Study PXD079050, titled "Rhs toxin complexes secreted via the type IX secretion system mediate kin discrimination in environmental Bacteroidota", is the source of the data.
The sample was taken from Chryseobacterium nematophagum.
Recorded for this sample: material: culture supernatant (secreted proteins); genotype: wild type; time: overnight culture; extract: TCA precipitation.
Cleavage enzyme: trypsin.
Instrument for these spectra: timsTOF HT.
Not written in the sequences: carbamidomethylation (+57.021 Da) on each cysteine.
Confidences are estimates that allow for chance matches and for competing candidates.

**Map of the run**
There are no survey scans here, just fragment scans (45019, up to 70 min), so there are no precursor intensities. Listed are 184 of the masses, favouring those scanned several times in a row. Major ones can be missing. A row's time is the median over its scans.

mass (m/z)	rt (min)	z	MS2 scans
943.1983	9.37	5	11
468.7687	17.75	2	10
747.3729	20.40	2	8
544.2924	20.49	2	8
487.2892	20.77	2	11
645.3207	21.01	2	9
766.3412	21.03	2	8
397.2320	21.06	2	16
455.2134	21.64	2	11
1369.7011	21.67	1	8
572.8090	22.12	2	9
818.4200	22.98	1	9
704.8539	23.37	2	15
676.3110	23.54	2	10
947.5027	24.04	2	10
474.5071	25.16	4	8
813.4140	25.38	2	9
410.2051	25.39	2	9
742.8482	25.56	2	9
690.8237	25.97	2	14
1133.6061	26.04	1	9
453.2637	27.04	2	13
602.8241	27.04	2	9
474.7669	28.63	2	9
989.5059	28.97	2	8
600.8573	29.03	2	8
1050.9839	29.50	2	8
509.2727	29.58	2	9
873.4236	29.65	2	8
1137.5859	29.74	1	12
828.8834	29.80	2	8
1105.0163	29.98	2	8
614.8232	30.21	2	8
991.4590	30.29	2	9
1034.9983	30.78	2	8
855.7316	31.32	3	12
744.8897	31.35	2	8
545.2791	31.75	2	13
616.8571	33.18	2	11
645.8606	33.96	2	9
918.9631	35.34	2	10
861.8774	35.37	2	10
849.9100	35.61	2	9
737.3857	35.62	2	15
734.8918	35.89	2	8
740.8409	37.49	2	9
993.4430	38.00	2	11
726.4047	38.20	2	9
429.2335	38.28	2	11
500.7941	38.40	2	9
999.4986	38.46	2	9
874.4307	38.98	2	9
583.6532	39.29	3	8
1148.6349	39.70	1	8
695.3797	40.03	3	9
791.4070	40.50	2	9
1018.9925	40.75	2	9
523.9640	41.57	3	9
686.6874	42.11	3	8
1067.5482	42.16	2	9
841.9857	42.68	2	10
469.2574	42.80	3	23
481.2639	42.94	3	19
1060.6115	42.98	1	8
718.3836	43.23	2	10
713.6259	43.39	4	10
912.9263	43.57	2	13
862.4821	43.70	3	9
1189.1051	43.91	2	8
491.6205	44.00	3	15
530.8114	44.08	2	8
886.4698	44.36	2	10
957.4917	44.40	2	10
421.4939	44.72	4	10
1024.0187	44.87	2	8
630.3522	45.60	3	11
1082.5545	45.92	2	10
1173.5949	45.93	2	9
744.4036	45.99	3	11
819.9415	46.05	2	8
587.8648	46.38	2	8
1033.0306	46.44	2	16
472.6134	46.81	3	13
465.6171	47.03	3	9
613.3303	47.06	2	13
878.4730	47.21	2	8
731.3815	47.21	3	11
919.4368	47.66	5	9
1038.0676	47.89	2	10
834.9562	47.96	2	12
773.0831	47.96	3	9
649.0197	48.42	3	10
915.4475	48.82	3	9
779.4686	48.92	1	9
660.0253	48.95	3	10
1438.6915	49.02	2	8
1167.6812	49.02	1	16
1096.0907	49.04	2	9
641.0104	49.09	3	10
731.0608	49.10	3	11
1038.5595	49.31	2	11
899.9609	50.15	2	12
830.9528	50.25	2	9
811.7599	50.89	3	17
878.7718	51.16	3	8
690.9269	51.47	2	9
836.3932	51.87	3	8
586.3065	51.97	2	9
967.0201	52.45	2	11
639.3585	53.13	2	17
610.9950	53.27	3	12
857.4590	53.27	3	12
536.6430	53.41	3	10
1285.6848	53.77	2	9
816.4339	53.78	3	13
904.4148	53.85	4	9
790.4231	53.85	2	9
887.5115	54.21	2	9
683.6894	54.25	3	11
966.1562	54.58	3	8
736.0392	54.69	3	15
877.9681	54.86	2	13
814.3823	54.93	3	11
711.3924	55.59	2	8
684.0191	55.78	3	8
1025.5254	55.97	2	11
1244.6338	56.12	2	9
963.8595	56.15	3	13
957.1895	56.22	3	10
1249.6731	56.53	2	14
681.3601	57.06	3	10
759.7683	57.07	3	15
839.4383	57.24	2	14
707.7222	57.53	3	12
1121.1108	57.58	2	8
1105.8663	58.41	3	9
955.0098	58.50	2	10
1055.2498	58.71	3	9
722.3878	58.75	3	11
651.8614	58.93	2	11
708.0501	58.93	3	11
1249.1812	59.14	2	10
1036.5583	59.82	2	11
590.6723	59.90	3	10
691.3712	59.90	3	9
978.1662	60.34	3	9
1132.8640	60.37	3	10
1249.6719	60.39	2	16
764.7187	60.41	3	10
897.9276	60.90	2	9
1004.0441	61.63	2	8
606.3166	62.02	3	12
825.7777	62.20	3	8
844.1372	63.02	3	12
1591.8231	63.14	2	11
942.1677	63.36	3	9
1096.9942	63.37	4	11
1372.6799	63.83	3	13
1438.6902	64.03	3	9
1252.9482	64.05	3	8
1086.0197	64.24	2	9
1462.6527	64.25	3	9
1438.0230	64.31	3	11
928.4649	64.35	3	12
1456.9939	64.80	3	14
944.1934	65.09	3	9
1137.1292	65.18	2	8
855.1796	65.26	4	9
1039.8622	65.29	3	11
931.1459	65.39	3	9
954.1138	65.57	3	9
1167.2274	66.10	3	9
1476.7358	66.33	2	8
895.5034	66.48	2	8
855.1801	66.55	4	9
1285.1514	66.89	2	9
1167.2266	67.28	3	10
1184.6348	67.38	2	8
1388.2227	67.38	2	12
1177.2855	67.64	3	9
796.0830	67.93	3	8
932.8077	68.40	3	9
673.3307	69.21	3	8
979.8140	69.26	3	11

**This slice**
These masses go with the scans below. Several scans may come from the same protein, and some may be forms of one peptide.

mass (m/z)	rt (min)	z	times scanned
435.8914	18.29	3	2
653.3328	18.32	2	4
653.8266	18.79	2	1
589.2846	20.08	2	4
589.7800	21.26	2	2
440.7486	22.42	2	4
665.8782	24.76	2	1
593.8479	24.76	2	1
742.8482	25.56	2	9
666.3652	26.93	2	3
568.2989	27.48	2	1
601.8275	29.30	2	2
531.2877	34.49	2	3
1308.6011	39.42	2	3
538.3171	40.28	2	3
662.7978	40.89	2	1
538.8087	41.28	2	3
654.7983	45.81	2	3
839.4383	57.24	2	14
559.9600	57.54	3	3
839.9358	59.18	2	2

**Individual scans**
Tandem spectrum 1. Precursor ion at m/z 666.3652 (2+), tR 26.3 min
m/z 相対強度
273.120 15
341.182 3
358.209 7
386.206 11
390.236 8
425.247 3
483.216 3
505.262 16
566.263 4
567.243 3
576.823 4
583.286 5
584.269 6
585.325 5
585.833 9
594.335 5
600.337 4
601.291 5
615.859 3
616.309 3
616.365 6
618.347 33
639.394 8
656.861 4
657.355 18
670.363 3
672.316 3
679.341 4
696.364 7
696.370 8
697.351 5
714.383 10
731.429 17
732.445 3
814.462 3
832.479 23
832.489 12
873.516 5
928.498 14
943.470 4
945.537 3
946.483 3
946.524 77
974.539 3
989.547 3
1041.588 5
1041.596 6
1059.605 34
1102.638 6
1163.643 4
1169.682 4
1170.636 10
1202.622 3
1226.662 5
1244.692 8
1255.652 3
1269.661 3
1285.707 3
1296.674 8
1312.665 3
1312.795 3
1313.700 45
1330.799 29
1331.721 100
What each peak is:
ion	m/z
y3	390.236
y4	505.262
y5	618.347
y6	731.429
y7	832.479
y8	946.524
y9	1059.605
y10^2+	594.335
y11	1244.692
b3	273.120
b4	386.206
b6	601.291
b7	714.383
y5-H2O	600.337
y7-H2O	814.462
y9-H2O	1041.596
y10-NH3	1170.636
y10-H2O^2+	585.325
y11-H2O	1226.662
b5-NH3	483.216
b6-H2O	583.286
b6-NH3	584.269
b7-H2O	696.370
b7-NH3	697.351
a4	358.209
p-H2O^2+	657.355
p	1331.721
Rank 1: SGQINTIIDN[Deamidated]KK
Estimated probability: 75%
Source protein: Uncharacterized protein (D1632_17050, A0A3M7L5L1), if the peptide is right

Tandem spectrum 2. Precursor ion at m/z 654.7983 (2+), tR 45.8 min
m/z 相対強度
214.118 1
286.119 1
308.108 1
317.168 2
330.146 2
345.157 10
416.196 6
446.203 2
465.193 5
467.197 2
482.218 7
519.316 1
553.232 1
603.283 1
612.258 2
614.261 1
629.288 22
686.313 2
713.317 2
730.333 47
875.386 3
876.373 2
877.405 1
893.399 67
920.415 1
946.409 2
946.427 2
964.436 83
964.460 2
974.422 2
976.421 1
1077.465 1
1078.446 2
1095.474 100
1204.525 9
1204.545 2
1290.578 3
What each peak is:
ion	m/z
y3	482.218
y4	629.288
y5	730.333
y6	893.399
y7	964.436
y8	1095.474
b2	214.118
b3	345.157
b4	416.196
y3-NH3	465.193
y4-NH3	612.258
y6-H2O	875.386
y6-NH3	876.373
y7-H2O	946.427
y8-H2O	1077.465
y8-NH3	1078.446
FC internal	308.108
MAYT internal	467.197
Rank 1: NVMAYTFCFR
Estimated probability: 99%
Source protein: Uncharacterized protein (D1632_17050, A0A3M7L5L1)

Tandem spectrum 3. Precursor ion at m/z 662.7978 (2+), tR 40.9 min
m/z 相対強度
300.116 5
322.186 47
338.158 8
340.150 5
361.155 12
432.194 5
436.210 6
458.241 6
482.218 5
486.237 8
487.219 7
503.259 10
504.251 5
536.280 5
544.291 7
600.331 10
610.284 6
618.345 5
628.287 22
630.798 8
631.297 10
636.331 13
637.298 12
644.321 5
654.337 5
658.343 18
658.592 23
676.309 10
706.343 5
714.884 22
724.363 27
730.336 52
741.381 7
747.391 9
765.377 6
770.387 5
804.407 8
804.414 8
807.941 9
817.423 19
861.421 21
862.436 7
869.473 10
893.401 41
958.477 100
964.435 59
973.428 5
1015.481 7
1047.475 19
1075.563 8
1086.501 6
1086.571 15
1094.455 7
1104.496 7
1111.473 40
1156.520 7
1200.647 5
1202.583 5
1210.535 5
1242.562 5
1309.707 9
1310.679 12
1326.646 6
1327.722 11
Compared with scan 2, this peptide measures about 16.00 Da heavier. Recurring here: scan 2's y3, y5, y6 and y7. Shifted by that mass: scan 2's b3 to 361.155, b4 to 432.194, y8 to 1111.473.
What each peak is:
ion	m/z
y2	322.186
y3	482.218
y5	730.336
y6	893.401
y7	964.435
y8	1111.473
y9	1210.535
b3	361.155
b4	432.194
y8-CH4SO	1047.475
y8-NH3	1094.455
p-CH4SO^2+	630.798
p-CH4SO^2+ M+1	631.297
Rank 1: NVM[Oxidation]AYTFCFR
Estimated probability: 99%
Source protein: Uncharacterized protein (D1632_17050, A0A3M7L5L1)

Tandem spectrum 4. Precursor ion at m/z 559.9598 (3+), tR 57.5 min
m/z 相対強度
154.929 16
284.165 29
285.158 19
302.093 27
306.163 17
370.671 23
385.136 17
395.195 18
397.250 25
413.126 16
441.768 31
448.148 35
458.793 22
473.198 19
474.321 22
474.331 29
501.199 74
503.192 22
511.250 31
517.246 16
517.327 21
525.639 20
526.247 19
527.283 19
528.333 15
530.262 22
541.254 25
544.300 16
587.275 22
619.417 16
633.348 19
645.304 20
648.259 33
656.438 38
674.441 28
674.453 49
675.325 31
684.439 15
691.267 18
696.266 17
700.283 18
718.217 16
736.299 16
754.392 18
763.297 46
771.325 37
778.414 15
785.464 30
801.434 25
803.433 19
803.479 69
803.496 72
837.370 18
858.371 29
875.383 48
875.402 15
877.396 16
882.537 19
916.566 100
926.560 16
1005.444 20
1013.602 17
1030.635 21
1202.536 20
What each peak is:
ion	m/z
y4	474.331
y6	674.441
y7	803.479
y8	916.566
y8^2+	458.793
b5	501.199
b6	648.259
b8	875.383
y6-H2O	656.438
y7-H2O	785.464
y9-NH3	1013.602
b4-NH3	413.126
b8-NH3	858.371
a5	473.198
Rank 1: AQDDAFNLELSTLIK
Estimated probability: 90%
Source protein: Uncharacterized protein (D1632_17050, A0A3M7L5L1)

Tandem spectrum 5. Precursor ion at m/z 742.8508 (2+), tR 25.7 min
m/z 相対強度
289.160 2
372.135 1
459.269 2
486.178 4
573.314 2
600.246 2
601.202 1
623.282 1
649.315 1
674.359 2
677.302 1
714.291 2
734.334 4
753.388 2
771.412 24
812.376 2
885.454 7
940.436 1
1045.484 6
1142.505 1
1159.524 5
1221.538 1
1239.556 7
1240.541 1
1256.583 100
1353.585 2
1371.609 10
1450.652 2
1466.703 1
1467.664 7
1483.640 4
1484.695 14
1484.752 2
What each peak is:
ion	m/z
y2	289.160
y4	459.269
y5	573.314
y6	674.359
y7	771.412
y8	885.454
y9	1045.484
y10	1159.524
y11	1256.583
y12	1371.609
b5	600.246
b6	714.291
y10-NH3	1142.505
y11-NH3	1239.556
y12-H2O^2+	677.302
p-NH3^2+	734.334
p	1484.695
PNC internal	372.135
PNCN internal	486.178
Rank 1: IDPNCNPTNGINR
Estimated probability: 99%
Source protein: Uncharacterized protein (D1632_17050, A0A3M7L5L1)

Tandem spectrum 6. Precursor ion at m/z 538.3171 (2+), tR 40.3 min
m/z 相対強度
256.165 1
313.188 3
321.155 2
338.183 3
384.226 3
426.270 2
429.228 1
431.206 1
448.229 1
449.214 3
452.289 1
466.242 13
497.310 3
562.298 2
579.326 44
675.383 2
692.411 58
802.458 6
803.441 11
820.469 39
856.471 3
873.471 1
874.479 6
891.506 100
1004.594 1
What each peak is:
ion	m/z
y2	338.183
y3	466.242
y4	579.326
y5	692.411
y6	820.469
y7	891.506
y8	1004.594
b3	256.165
b4	384.226
b5	497.310
y2-NH3	321.155
y3-H2O	448.229
y3-NH3	449.214
y4-NH3	562.298
y5-NH3	675.383
y6-NH3	803.441
y7-NH3	874.479
IAQ internal	313.188
IAQL internal	426.270
Rank 1: AIAQLLQYR
Estimated probability: 99%
Source protein: Uncharacterized protein (D1632_17050, A0A3M7L5L1)

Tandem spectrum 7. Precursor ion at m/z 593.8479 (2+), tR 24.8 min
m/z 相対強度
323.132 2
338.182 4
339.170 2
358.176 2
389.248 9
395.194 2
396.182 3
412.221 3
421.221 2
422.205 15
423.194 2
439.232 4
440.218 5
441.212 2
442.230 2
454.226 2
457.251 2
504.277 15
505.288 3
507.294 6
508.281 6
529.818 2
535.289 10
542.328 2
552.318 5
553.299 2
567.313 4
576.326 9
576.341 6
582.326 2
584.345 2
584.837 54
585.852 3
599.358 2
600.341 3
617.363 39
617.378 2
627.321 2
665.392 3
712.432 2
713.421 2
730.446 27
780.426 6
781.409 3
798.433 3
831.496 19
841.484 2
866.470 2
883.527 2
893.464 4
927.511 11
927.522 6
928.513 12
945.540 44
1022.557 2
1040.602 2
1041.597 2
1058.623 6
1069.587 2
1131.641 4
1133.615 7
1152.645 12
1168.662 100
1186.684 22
What each peak is:
ion	m/z
y3	389.248
y4	504.277
y5	617.363
y6	730.446
y7	831.496
y8	945.540
y9	1058.623
y9^2+	529.818
b7	798.433
y5-H2O	599.358
y5-NH3	600.341
y6-H2O	712.432
y6-NH3	713.421
y8-H2O	927.522
y8-NH3	928.513
y9-H2O	1040.602
y9-NH3	1041.597
b3-H2O	338.182
b3-NH3	339.170
b4-H2O	439.232
b4-NH3	440.218
b5-H2O	552.318
b5-NH3	553.299
b6-H2O	665.392
b7-H2O	780.426
b7-NH3	781.409
b9-H2O	1022.557
p-H2O^2+	584.837
p	1186.684
Rank 1: QINTIIDNKK
Estimated probability: 99%
Source protein: Uncharacterized protein (D1632_17050, A0A3M7L5L1)

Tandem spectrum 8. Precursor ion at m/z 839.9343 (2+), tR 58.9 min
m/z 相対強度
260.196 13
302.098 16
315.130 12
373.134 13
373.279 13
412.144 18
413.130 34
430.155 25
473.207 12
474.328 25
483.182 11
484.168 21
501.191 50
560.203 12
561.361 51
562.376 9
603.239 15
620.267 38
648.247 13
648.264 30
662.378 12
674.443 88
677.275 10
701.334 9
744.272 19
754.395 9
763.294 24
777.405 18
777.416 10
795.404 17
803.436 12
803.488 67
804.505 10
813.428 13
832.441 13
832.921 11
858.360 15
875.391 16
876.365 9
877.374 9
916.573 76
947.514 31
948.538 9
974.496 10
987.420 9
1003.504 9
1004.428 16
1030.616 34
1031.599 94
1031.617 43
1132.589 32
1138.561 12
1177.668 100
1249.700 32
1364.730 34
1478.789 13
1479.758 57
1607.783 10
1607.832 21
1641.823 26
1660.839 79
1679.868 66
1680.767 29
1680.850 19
Relative to scan 4, this peptide measures about 1.00 Da heavier. The peaks in common include that scan's b5, b6, y4, y6, y7 and y8. Shifted by that mass: scan 4's b8 to 876.365.
What each peak is:
ion	m/z
y2	260.196
y3	373.279
y4	474.328
y5	561.361
y6	674.443
y7	803.488
y8	916.573
y9	1031.599
y11	1249.700
y12	1364.730
y13	1479.758
y14	1607.832
b3	315.130
b4	430.155
b5	501.191
b6	648.264
b7	763.294
b8	876.365
y14-H2O^2+	795.404
b4-H2O	412.144
b4-NH3	413.130
b5-H2O	483.182
b5-NH3	484.168
b8-H2O	858.360
b9-H2O	987.420
a6	620.267
DDA internal	302.098
b8 M+1	877.374
Rank 1: AQDDAFN[Deamidated]LELSTLIK
Estimated probability: 99%
Source protein: Uncharacterized protein (D1632_17050, A0A3M7L5L1)

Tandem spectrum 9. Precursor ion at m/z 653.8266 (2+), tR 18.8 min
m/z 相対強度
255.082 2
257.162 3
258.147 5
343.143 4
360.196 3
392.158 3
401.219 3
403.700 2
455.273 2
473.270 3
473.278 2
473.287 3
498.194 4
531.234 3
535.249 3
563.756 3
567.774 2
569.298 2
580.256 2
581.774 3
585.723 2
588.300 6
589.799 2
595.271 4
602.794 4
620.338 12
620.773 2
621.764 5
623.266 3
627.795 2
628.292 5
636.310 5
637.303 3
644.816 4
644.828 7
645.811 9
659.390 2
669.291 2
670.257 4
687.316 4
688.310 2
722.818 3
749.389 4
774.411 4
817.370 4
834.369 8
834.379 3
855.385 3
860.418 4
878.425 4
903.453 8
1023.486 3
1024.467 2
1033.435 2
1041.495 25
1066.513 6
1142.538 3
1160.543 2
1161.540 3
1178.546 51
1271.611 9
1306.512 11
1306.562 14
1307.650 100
What each peak is:
ion	m/z
y4	473.270
y5	620.338
y6	749.389
y7	878.425
y8	1041.495
y9	1178.546
b5	687.316
b6	834.379
b9	1160.543
y2-H2O	257.162
y2-NH3	258.147
y7-H2O	860.418
y8-H2O	1023.486
y8-NH3	1024.467
y9-NH3	1161.540
b5-H2O	669.291
b9-H2O	1142.538
p-H2O^2+	644.816
Rank 1: KHYEEFPTQK
Estimated probability: 99%
Source protein: Uncharacterized protein (D1632_17050, A0A3M7L5L1) (or a close relative)

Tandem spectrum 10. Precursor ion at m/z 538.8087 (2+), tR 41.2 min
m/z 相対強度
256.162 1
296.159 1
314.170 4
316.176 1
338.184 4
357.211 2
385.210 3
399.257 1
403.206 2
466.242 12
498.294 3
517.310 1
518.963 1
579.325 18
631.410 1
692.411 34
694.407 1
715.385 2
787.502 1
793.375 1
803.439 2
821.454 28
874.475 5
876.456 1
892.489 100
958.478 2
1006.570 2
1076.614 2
Against scan 6, this peptide measures about 0.98 Da heavier. The peaks in common include scan 6's b3, y2, y3, y4 and y5. Shifted by that mass: scan 6's b4 to 385.210, b5 to 498.294, y6 to 821.454, y7 to 892.489.
What each peak is:
ion	m/z
y2	338.184
y3	466.242
y4	579.325
y5	692.411
y6	821.454
y7	892.489
b3	256.162
b4	385.210
b5	498.294
a4	357.211
p	1076.614
IAQ[Deamidated] internal	314.170
Rank 1: AIAQ[Deamidated]LLQYR
Estimated probability: 99%
Source protein: Uncharacterized protein (D1632_17050, A0A3M7L5L1)

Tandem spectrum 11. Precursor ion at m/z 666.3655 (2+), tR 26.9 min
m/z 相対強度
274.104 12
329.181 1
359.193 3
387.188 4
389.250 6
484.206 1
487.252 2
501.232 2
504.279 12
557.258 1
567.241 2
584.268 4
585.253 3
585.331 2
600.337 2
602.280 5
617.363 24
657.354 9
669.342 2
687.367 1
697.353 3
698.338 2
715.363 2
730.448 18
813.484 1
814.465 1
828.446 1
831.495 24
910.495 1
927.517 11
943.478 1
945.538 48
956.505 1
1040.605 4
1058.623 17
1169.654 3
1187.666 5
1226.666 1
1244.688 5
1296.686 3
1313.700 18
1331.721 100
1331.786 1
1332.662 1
Against scan 7, this peptide measures about 145.04 Da heavier. The peaks in common include scan 7's y3, y4, y5, y6, y7, y8 and y9. Shifted by that mass: that scan's b7 to 943.478 (b9 here).
What each peak is:
ion	m/z
y3	389.250
y4	504.279
y5	617.363
y6	730.448
y7	831.495
y8	945.538
y9	1058.623
y10	1187.666
y11	1244.688
b3	274.104
b4	387.188
b5	501.232
b6	602.280
b7	715.363
b8	828.446
b9	943.478
y4-NH3	487.252
y5-NH3	600.337
y7-H2O	813.484
y7-NH3	814.465
y9-H2O	1040.605
y10-H2O	1169.654
y10-H2O^2+	585.331
y11-H2O	1226.666
b5-NH3	484.206
b6-H2O	584.268
b6-NH3	585.253
b7-H2O	697.353
b7-NH3	698.338
a4	359.193
a7	687.367
p-H2O^2+	657.354
p	1331.721
INT internal	329.181
Rank 1: SGQ[Deamidated]INTIIDNKK
Estimated probability: 99%
Source protein: Uncharacterized protein (D1632_17050, A0A3M7L5L1)

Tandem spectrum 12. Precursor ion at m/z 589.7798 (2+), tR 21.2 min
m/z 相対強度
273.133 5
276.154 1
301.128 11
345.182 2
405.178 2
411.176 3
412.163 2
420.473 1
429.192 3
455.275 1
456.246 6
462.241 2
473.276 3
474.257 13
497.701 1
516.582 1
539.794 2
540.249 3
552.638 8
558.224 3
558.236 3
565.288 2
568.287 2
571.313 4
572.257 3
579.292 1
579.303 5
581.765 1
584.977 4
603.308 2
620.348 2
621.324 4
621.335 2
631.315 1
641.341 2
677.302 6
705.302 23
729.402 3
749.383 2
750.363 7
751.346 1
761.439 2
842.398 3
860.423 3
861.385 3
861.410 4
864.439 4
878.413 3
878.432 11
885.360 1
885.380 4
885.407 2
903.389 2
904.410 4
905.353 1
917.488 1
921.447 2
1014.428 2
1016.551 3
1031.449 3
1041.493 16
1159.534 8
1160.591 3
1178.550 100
Relative to scan 9, the neutral mass is about 128.09 Da lighter. Shared peaks include scan 9's y4, y5, y6, y7 and y8.
What each peak is:
ion	m/z
y4	473.276
y5	620.348
y6	749.383
y7	878.432
y8	1041.493
b2	301.128
y4-NH3	456.246
y5-NH3	603.308
y7-H2O	860.423
y7-NH3	861.410
b3-H2O	412.163
b8-H2O	1014.428
a2	273.133
p	1178.550
Rank 1: HYEEFPTQK
Estimated probability: 99%
Source protein: Uncharacterized protein (D1632_17050, A0A3M7L5L1) (or a close relative)

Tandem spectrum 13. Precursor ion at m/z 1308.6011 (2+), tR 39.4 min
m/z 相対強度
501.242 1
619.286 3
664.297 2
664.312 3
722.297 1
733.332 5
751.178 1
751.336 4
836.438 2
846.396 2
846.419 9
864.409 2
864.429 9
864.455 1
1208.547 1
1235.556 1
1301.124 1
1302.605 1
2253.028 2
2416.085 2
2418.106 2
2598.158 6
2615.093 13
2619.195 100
What each peak is:
ion	m/z
y5	619.286
y6	733.332
y7	846.419
y19	2253.028
y20	2416.085
y20^2+	1208.547
b4	501.242
b5	664.312
b6	751.336
b7	864.429
b21^2+	1235.556
a7	836.438
Rank 1: SLYHYSIPYACQTGQ[Deamidated]INPCTNK
Estimated probability: 40%
Also possible: SLYHYSIPYACQ[Deamidated]TGQINPCTNK - 35%; SLYHYSIPYACQTGQIN[Deamidated]PCTNK - 5%
The site of the modification is ambiguous.
Source protein: Uncharacterized protein (D1632_17050, A0A3M7L5L1)

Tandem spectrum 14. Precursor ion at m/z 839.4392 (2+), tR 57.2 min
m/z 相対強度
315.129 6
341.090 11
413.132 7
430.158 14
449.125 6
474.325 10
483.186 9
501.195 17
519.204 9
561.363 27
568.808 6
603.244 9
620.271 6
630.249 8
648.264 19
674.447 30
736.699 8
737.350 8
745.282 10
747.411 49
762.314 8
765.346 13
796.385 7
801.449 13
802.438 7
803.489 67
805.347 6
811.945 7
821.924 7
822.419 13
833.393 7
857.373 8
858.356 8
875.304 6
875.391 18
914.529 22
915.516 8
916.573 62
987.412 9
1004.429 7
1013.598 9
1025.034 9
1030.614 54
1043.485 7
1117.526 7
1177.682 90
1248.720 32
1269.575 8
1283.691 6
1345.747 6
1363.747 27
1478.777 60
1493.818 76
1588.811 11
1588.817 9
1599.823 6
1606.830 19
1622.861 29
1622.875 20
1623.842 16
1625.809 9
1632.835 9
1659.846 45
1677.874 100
The same neutral mass as scan 4, at another charge and at about the same time. The peaks in common include scan 4's b5, b6, b8, y4, y6, y7 and y8.
What each peak is:
ion	m/z
y4	474.325
y5	561.363
y6	674.447
y7	803.489
y8	916.573
y9	1030.614
y10	1177.682
y11	1248.720
y12	1363.747
y13	1478.777
y14	1606.830
b3	315.129
b4	430.158
b5	501.195
b6	648.264
b7	762.314
b8	875.391
b9	1004.429
b10	1117.526
y9-NH3	1013.598
y12-H2O	1345.747
y14-H2O	1588.817
b4-NH3	413.132
b5-H2O	483.186
b6-H2O	630.249
b7-NH3	745.282
b8-H2O	857.373
b8-NH3	858.356
b9-NH3	987.412
a6	620.271
p	1677.874
Rank 1: AQDDAFNLELSTLIK
Estimated probability: 99%
Source protein: Uncharacterized protein (D1632_17050, A0A3M7L5L1)

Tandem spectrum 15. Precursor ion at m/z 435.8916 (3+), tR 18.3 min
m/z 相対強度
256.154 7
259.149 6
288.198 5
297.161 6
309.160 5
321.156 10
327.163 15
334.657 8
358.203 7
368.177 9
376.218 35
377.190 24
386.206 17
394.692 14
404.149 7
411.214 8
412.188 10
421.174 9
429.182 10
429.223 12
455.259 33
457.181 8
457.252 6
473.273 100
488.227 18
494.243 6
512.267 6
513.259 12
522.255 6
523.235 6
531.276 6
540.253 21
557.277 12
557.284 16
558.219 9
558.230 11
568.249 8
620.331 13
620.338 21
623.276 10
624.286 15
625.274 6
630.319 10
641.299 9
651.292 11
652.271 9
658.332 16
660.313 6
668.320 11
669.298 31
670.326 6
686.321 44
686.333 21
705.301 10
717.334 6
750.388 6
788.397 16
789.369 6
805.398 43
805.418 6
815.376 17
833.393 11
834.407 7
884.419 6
What each peak is:
ion	m/z
y3	376.218
y4	473.273
y5	620.338
b3	429.223
b4	557.284
b5	686.321
b6	833.393
y3-H2O	358.203
y4-H2O	455.259
b3-H2O	411.214
b4-NH3	540.253
b5-NH3	669.298
b5-H2O^2+	334.657
b6-H2O	815.376
a5	658.332
a6	805.398
PTQ internal	327.163
HYQE internal	558.230
Rank 1: KHYQEFPTQK
Estimated probability: 99%
Source protein: Uncharacterized protein (D1632_17050, A0A3M7L5L1)

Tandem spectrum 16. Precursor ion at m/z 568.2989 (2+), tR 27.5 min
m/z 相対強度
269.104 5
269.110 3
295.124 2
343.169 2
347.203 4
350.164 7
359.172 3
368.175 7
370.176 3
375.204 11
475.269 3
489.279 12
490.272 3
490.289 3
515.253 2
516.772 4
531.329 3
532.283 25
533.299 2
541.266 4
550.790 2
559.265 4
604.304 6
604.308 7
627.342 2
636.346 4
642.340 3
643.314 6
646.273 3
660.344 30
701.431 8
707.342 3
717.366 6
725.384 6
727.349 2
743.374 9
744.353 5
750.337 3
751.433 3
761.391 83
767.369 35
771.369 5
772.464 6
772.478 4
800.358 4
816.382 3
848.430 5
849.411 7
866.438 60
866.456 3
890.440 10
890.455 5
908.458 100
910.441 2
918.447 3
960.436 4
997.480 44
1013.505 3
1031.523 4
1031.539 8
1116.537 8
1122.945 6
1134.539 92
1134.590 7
What each peak is:
ion	m/z
y3	347.203
y4	475.269
y5	532.283
y6	660.344
y7	761.391
y8	908.458
b3	375.204
b5	604.308
y5-NH3	515.253
y6-H2O	642.340
y7-H2O	743.374
y8-H2O	890.455
b6-H2O	643.314
b7-H2O	771.369
Rank 1: NLFTQGQATR
Estimated probability: 99%
Source protein: Uncharacterized protein (D1632_17050, A0A3M7L5L1)

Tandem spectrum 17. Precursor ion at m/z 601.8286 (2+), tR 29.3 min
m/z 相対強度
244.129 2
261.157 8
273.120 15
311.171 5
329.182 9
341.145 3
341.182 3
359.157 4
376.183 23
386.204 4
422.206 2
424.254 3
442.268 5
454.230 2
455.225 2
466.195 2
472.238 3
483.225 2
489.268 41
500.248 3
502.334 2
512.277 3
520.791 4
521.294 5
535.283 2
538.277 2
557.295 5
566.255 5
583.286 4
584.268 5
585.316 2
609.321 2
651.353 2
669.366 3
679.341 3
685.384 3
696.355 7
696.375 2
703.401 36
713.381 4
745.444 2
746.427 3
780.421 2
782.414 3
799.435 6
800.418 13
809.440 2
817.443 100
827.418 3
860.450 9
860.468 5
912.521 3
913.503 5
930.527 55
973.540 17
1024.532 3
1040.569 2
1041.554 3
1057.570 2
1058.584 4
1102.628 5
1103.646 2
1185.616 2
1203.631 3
What each peak is:
ion	m/z
y2	261.157
y3	376.183
y4	489.268
y6	703.401
y7	817.443
y8	930.527
y9	1058.584
b3	273.120
b4	386.204
b5	500.248
y2-NH3	244.129
y3-NH3	359.157
y4-NH3	472.238
y6-H2O	685.384
y7-H2O	799.435
y7-NH3	800.418
y8-H2O	912.521
y8-NH3	913.503
y9-H2O	1040.569
y9-NH3	1041.554
y9-H2O^2+	520.791
b5-NH3	483.225
b6-H2O	583.286
b6-NH3	584.268
b7-H2O	696.375
INT-H2O internal	311.171
INT internal	329.182
INTI internal	442.268
y9-H2O^2+ M+1	521.294
Rank 1: SGQINTIIDNK
Estimated probability: 99%
Source protein: Uncharacterized protein (D1632_17050, A0A3M7L5L1)

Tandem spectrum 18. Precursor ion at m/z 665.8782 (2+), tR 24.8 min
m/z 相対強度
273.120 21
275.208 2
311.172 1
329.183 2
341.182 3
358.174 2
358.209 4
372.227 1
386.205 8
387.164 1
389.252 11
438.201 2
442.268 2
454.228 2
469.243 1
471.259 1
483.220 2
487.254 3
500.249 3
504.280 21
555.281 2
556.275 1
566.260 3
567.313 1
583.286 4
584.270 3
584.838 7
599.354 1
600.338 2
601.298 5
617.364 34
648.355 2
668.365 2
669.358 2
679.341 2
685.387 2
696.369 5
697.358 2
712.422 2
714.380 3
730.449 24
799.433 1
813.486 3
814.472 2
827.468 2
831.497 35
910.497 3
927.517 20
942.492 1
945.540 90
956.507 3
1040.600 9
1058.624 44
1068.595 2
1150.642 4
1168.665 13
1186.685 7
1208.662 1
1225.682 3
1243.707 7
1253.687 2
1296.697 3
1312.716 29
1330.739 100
Relative to scan 11, the neutral mass is about 0.97 Da lighter. The peaks in common include that scan's y3, y4, y5, y6, y7, y8 and y9. Moved by the same mass: that scan's b4 to 386.205, b5 to 500.249, b6 to 601.298, b7 to 714.380, b8 to 827.468.
What each peak is:
ion	m/z
y2	275.208
y3	389.252
y4	504.280
y5	617.364
y6	730.449
y7	831.497
y8	945.540
y9	1058.624
y10	1186.685
y11	1243.707
b3	273.120
b4	386.205
b5	500.249
b6	601.298
b7	714.380
b8	827.468
b9	942.492
y3-NH3	372.227
y4-NH3	487.254
y5-H2O	599.354
y5-NH3	600.338
y7-H2O	813.486
y7-NH3	814.472
y10-H2O	1168.665
y10-H2O^2+	584.838
b5-NH3	483.220
b6-H2O	583.286
b6-NH3	584.270
b7-H2O	696.369
b7-NH3	697.358
a4	358.209
p	1330.739
INT-H2O internal	311.172
INT internal	329.183
DNK internal	358.174
INTI internal	442.268
IDNK internal	471.259
Rank 1: SGQINTIIDNKK
Estimated probability: 99%
Source protein: Uncharacterized protein (D1632_17050, A0A3M7L5L1)

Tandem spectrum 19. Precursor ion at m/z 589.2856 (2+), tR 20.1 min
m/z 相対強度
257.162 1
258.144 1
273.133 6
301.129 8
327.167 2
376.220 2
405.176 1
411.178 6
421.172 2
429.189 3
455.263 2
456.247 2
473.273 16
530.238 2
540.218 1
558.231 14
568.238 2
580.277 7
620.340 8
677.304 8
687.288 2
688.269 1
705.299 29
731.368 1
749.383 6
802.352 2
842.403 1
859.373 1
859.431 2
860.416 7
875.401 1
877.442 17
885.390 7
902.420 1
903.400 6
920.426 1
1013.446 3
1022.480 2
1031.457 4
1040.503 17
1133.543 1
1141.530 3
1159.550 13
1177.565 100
Relative to scan 15, this peptide measures about 128.10 Da lighter. The peaks in common include scan 15's y3, y4 and y5. Moved by the same mass: scan 15's b3 to 301.129 (b2 here), b4 to 429.189 (b3 here), b5 to 558.231 (b4 here), b6 to 705.299 (b5 here).
What each peak is:
ion	m/z
y3	376.220
y4	473.273
y5	620.340
y6	749.383
y7	877.442
y8	1040.503
b2	301.129
b3	429.189
b4	558.231
b5	705.299
b6	802.352
b7	903.400
b8	1031.457
y2-H2O	257.162
y2-NH3	258.144
y4-H2O	455.263
y4-NH3	456.247
y6-H2O	731.368
y7-H2O	859.431
y7-NH3	860.416
b3-H2O	411.178
b4-H2O	540.218
b5-H2O	687.288
b5-NH3	688.269
b7-H2O	885.390
b8-H2O	1013.446
a2	273.133
a4	530.238
a5	677.304
a7	875.401
p-H2O^2+	580.277
p	1177.565
PTQ internal	327.167
QEF internal	405.176
YQE internal	421.172
YQEF internal	568.238
Rank 1: HYQEFPTQK
Estimated probability: 99%
Source protein: Uncharacterized protein (D1632_17050, A0A3M7L5L1)

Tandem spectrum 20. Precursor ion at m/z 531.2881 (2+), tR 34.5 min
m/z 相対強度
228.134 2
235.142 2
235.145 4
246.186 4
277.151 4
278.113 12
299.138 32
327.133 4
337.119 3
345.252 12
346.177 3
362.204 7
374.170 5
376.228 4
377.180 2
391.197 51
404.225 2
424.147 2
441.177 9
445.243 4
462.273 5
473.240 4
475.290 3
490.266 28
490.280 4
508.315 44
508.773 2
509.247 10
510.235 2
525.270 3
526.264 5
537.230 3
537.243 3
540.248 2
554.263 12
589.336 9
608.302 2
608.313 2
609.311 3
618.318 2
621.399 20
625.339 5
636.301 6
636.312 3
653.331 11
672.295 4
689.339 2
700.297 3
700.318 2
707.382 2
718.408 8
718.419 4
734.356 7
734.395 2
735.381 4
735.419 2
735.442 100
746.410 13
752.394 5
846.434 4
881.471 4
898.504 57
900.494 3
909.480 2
What each peak is:
ion	m/z
y2	246.186
y3	345.252
y4	508.315
y5	621.399
y6	735.442
y7	898.504
b2	327.133
b3	441.177
b4	554.263
y6-NH3	718.408
y7-NH3	881.471
b3-NH3	424.147
b4-NH3	537.230
b5-NH3	700.297
a2	299.138
a4	526.264
NI internal	228.134
YN internal	278.113
YNI internal	391.197
IYVV internal	475.290
NIYV internal	490.266
Rank 1: YYNIYVVK
Estimated probability: 99%
Source protein: Uncharacterized protein (D1632_17050, A0A3M7L5L1)

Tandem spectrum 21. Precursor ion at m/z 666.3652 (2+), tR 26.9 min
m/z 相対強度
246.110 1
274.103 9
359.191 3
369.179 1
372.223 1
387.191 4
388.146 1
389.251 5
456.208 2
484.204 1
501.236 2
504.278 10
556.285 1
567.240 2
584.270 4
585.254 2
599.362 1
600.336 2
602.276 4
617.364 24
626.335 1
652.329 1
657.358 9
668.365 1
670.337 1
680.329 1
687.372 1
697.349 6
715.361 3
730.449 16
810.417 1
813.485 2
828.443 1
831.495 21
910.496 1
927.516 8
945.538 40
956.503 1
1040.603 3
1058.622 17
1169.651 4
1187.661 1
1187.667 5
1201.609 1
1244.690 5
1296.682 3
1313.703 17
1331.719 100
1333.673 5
The same precursor as scan 11 and at about the same time. Shared peaks include scan 11's y4, y5, y6, y7, y8, y9, y10 and y11.
What each peak is:
ion	m/z
y3	389.251
y4	504.278
y5	617.364
y6	730.449
y7	831.495
y8	945.538
y9	1058.622
y10	1187.661
y11	1244.690
b3	274.103
b4	387.191
b5	501.236
b6	602.276
b7	715.361
b8	828.443
y3-NH3	372.223
y5-H2O	599.362
y5-NH3	600.336
y7-H2O	813.485
y8-H2O	927.516
y9-H2O	1040.603
y10-H2O	1169.651
b4-H2O	369.179
b5-NH3	484.204
b6-H2O	584.270
b6-NH3	585.254
b7-H2O	697.349
a3	246.110
a4	359.191
a7	687.372
p-H2O^2+	657.358
p	1331.719
Rank 1: SGQ[Deamidated]INTIIDNKK
Estimated probability: 99%
Source protein: Uncharacterized protein (D1632_17050, A0A3M7L5L1)

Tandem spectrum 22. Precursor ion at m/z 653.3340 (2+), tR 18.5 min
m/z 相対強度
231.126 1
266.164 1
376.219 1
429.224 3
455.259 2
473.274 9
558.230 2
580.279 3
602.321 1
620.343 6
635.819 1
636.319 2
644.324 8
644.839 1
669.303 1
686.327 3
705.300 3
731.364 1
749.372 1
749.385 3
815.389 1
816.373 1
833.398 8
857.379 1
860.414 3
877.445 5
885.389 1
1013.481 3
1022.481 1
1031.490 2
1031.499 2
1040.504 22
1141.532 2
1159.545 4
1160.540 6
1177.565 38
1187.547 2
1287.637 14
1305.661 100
The same neutral mass as scan 15, at another charge and at about the same time. Recurring here: that scan's b3, b5, b6, y3, y4 and y5.
What each peak is:
ion	m/z
y3	376.219
y4	473.274
y5	620.343
y6	749.385
y7	877.445
y8	1040.504
y9	1177.565
b2	266.164
b3	429.224
b5	686.327
b6	833.398
b8	1031.490
b9	1159.545
b9^2+	580.279
y4-H2O	455.259
y5-H2O	602.321
y6-H2O	731.364
y7-NH3	860.414
y8-H2O	1022.481
y9-NH3	1160.540
b5-NH3	669.303
b6-H2O	815.389
b6-NH3	816.373
b8-H2O	1013.481
b9-H2O	1141.532
p-H2O^2+	644.324
p	1305.661
HYQE internal	558.230
Rank 1: KHYQEFPTQK
Estimated probability: 99%
Source protein: Uncharacterized protein (D1632_17050, A0A3M7L5L1)

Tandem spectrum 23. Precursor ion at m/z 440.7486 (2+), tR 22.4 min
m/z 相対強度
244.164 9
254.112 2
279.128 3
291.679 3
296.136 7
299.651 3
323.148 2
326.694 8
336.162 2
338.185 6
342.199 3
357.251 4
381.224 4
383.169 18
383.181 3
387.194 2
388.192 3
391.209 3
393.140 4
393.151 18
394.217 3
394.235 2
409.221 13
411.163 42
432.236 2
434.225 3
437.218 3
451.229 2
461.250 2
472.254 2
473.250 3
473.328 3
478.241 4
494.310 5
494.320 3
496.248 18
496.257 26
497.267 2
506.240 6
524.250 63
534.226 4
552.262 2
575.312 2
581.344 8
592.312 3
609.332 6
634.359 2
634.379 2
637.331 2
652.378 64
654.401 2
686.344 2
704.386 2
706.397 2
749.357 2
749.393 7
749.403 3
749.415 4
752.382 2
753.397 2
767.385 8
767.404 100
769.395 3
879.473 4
What each peak is:
ion	m/z
y2	244.164
y3	357.251
y4	494.310
y5	581.344
y6	652.378
y6^2+	326.694
y7	767.404
b4	387.194
b5	524.250
b6	637.331
y7-H2O	749.393
b5-H2O	506.240
b5-NH3^2+	254.112
a5	496.257
p-NH3^2+	432.236
ASH internal	296.136
SHL internal	338.185
ASHL internal	409.221
N[Deamidated]ASH internal	411.163
Rank 1: IN[Deamidated]ASHLPK
Estimated probability: 99%
Source protein: Uncharacterized protein (D1632_17050, A0A3M7L5L1)

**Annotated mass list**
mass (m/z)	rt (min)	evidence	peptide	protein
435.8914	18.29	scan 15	KHYQEFPTQK	Uncharacterized protein (A0A3M7L5L1)
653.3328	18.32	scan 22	KHYQEFPTQK	Uncharacterized protein (A0A3M7L5L1)
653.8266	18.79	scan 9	KHYEEFPTQK	Uncharacterized protein (A0A3M7L5L1) (or a close relative)
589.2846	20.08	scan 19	HYQEFPTQK	Uncharacterized protein (A0A3M7L5L1)
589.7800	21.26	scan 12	HYEEFPTQK	Uncharacterized protein (A0A3M7L5L1) (or a close relative)
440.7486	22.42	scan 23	IN[Deamidated]ASHLPK	Uncharacterized protein (A0A3M7L5L1)
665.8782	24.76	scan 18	SGQINTIIDNKK	Uncharacterized protein (A0A3M7L5L1)
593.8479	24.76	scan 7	QINTIIDNKK	Uncharacterized protein (A0A3M7L5L1)
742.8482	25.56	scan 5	IDPNCNPTNGINR	Uncharacterized protein (A0A3M7L5L1)
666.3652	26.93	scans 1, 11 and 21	SGQ[Deamidated]INTIIDNKK	Uncharacterized protein (A0A3M7L5L1)
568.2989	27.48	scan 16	NLFTQGQATR	Uncharacterized protein (A0A3M7L5L1)
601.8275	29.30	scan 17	SGQINTIIDNK	Uncharacterized protein (A0A3M7L5L1)
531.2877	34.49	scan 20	YYNIYVVK	Uncharacterized protein (A0A3M7L5L1)
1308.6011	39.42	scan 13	SLYHYSIPYACQTGQ[Deamidated]INPCTNK (site uncertain)	Uncharacterized protein (A0A3M7L5L1)
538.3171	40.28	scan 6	AIAQLLQYR	Uncharacterized protein (A0A3M7L5L1)
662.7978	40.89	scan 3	NVM[Oxidation]AYTFCFR	Uncharacterized protein (A0A3M7L5L1)
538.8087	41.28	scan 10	AIAQ[Deamidated]LLQYR	Uncharacterized protein (A0A3M7L5L1)
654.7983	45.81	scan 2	NVMAYTFCFR	Uncharacterized protein (A0A3M7L5L1)
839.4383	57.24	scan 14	AQDDAFNLELSTLIK	Uncharacterized protein (A0A3M7L5L1)
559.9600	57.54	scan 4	AQDDAFNLELSTLIK	Uncharacterized protein (A0A3M7L5L1)
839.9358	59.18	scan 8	AQDDAFN[Deamidated]LELSTLIK	Uncharacterized protein (A0A3M7L5L1)

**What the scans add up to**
- Scans 2, 3, 4, 5, 6, 7, 8, 9, 10, 11, 12, 13, 14, 15, 16, 17, 18, 19, 20, 21, 22 and 23: 15 peptides of Uncharacterized protein (D1632_17050, A0A3M7L5L1). These scans cover residues 36-72, 135-155, 186-193, 275-296 and 304-332 of its 530 residues. 2 of the peptides could also come from a close relative. Scan 1 may belong here too.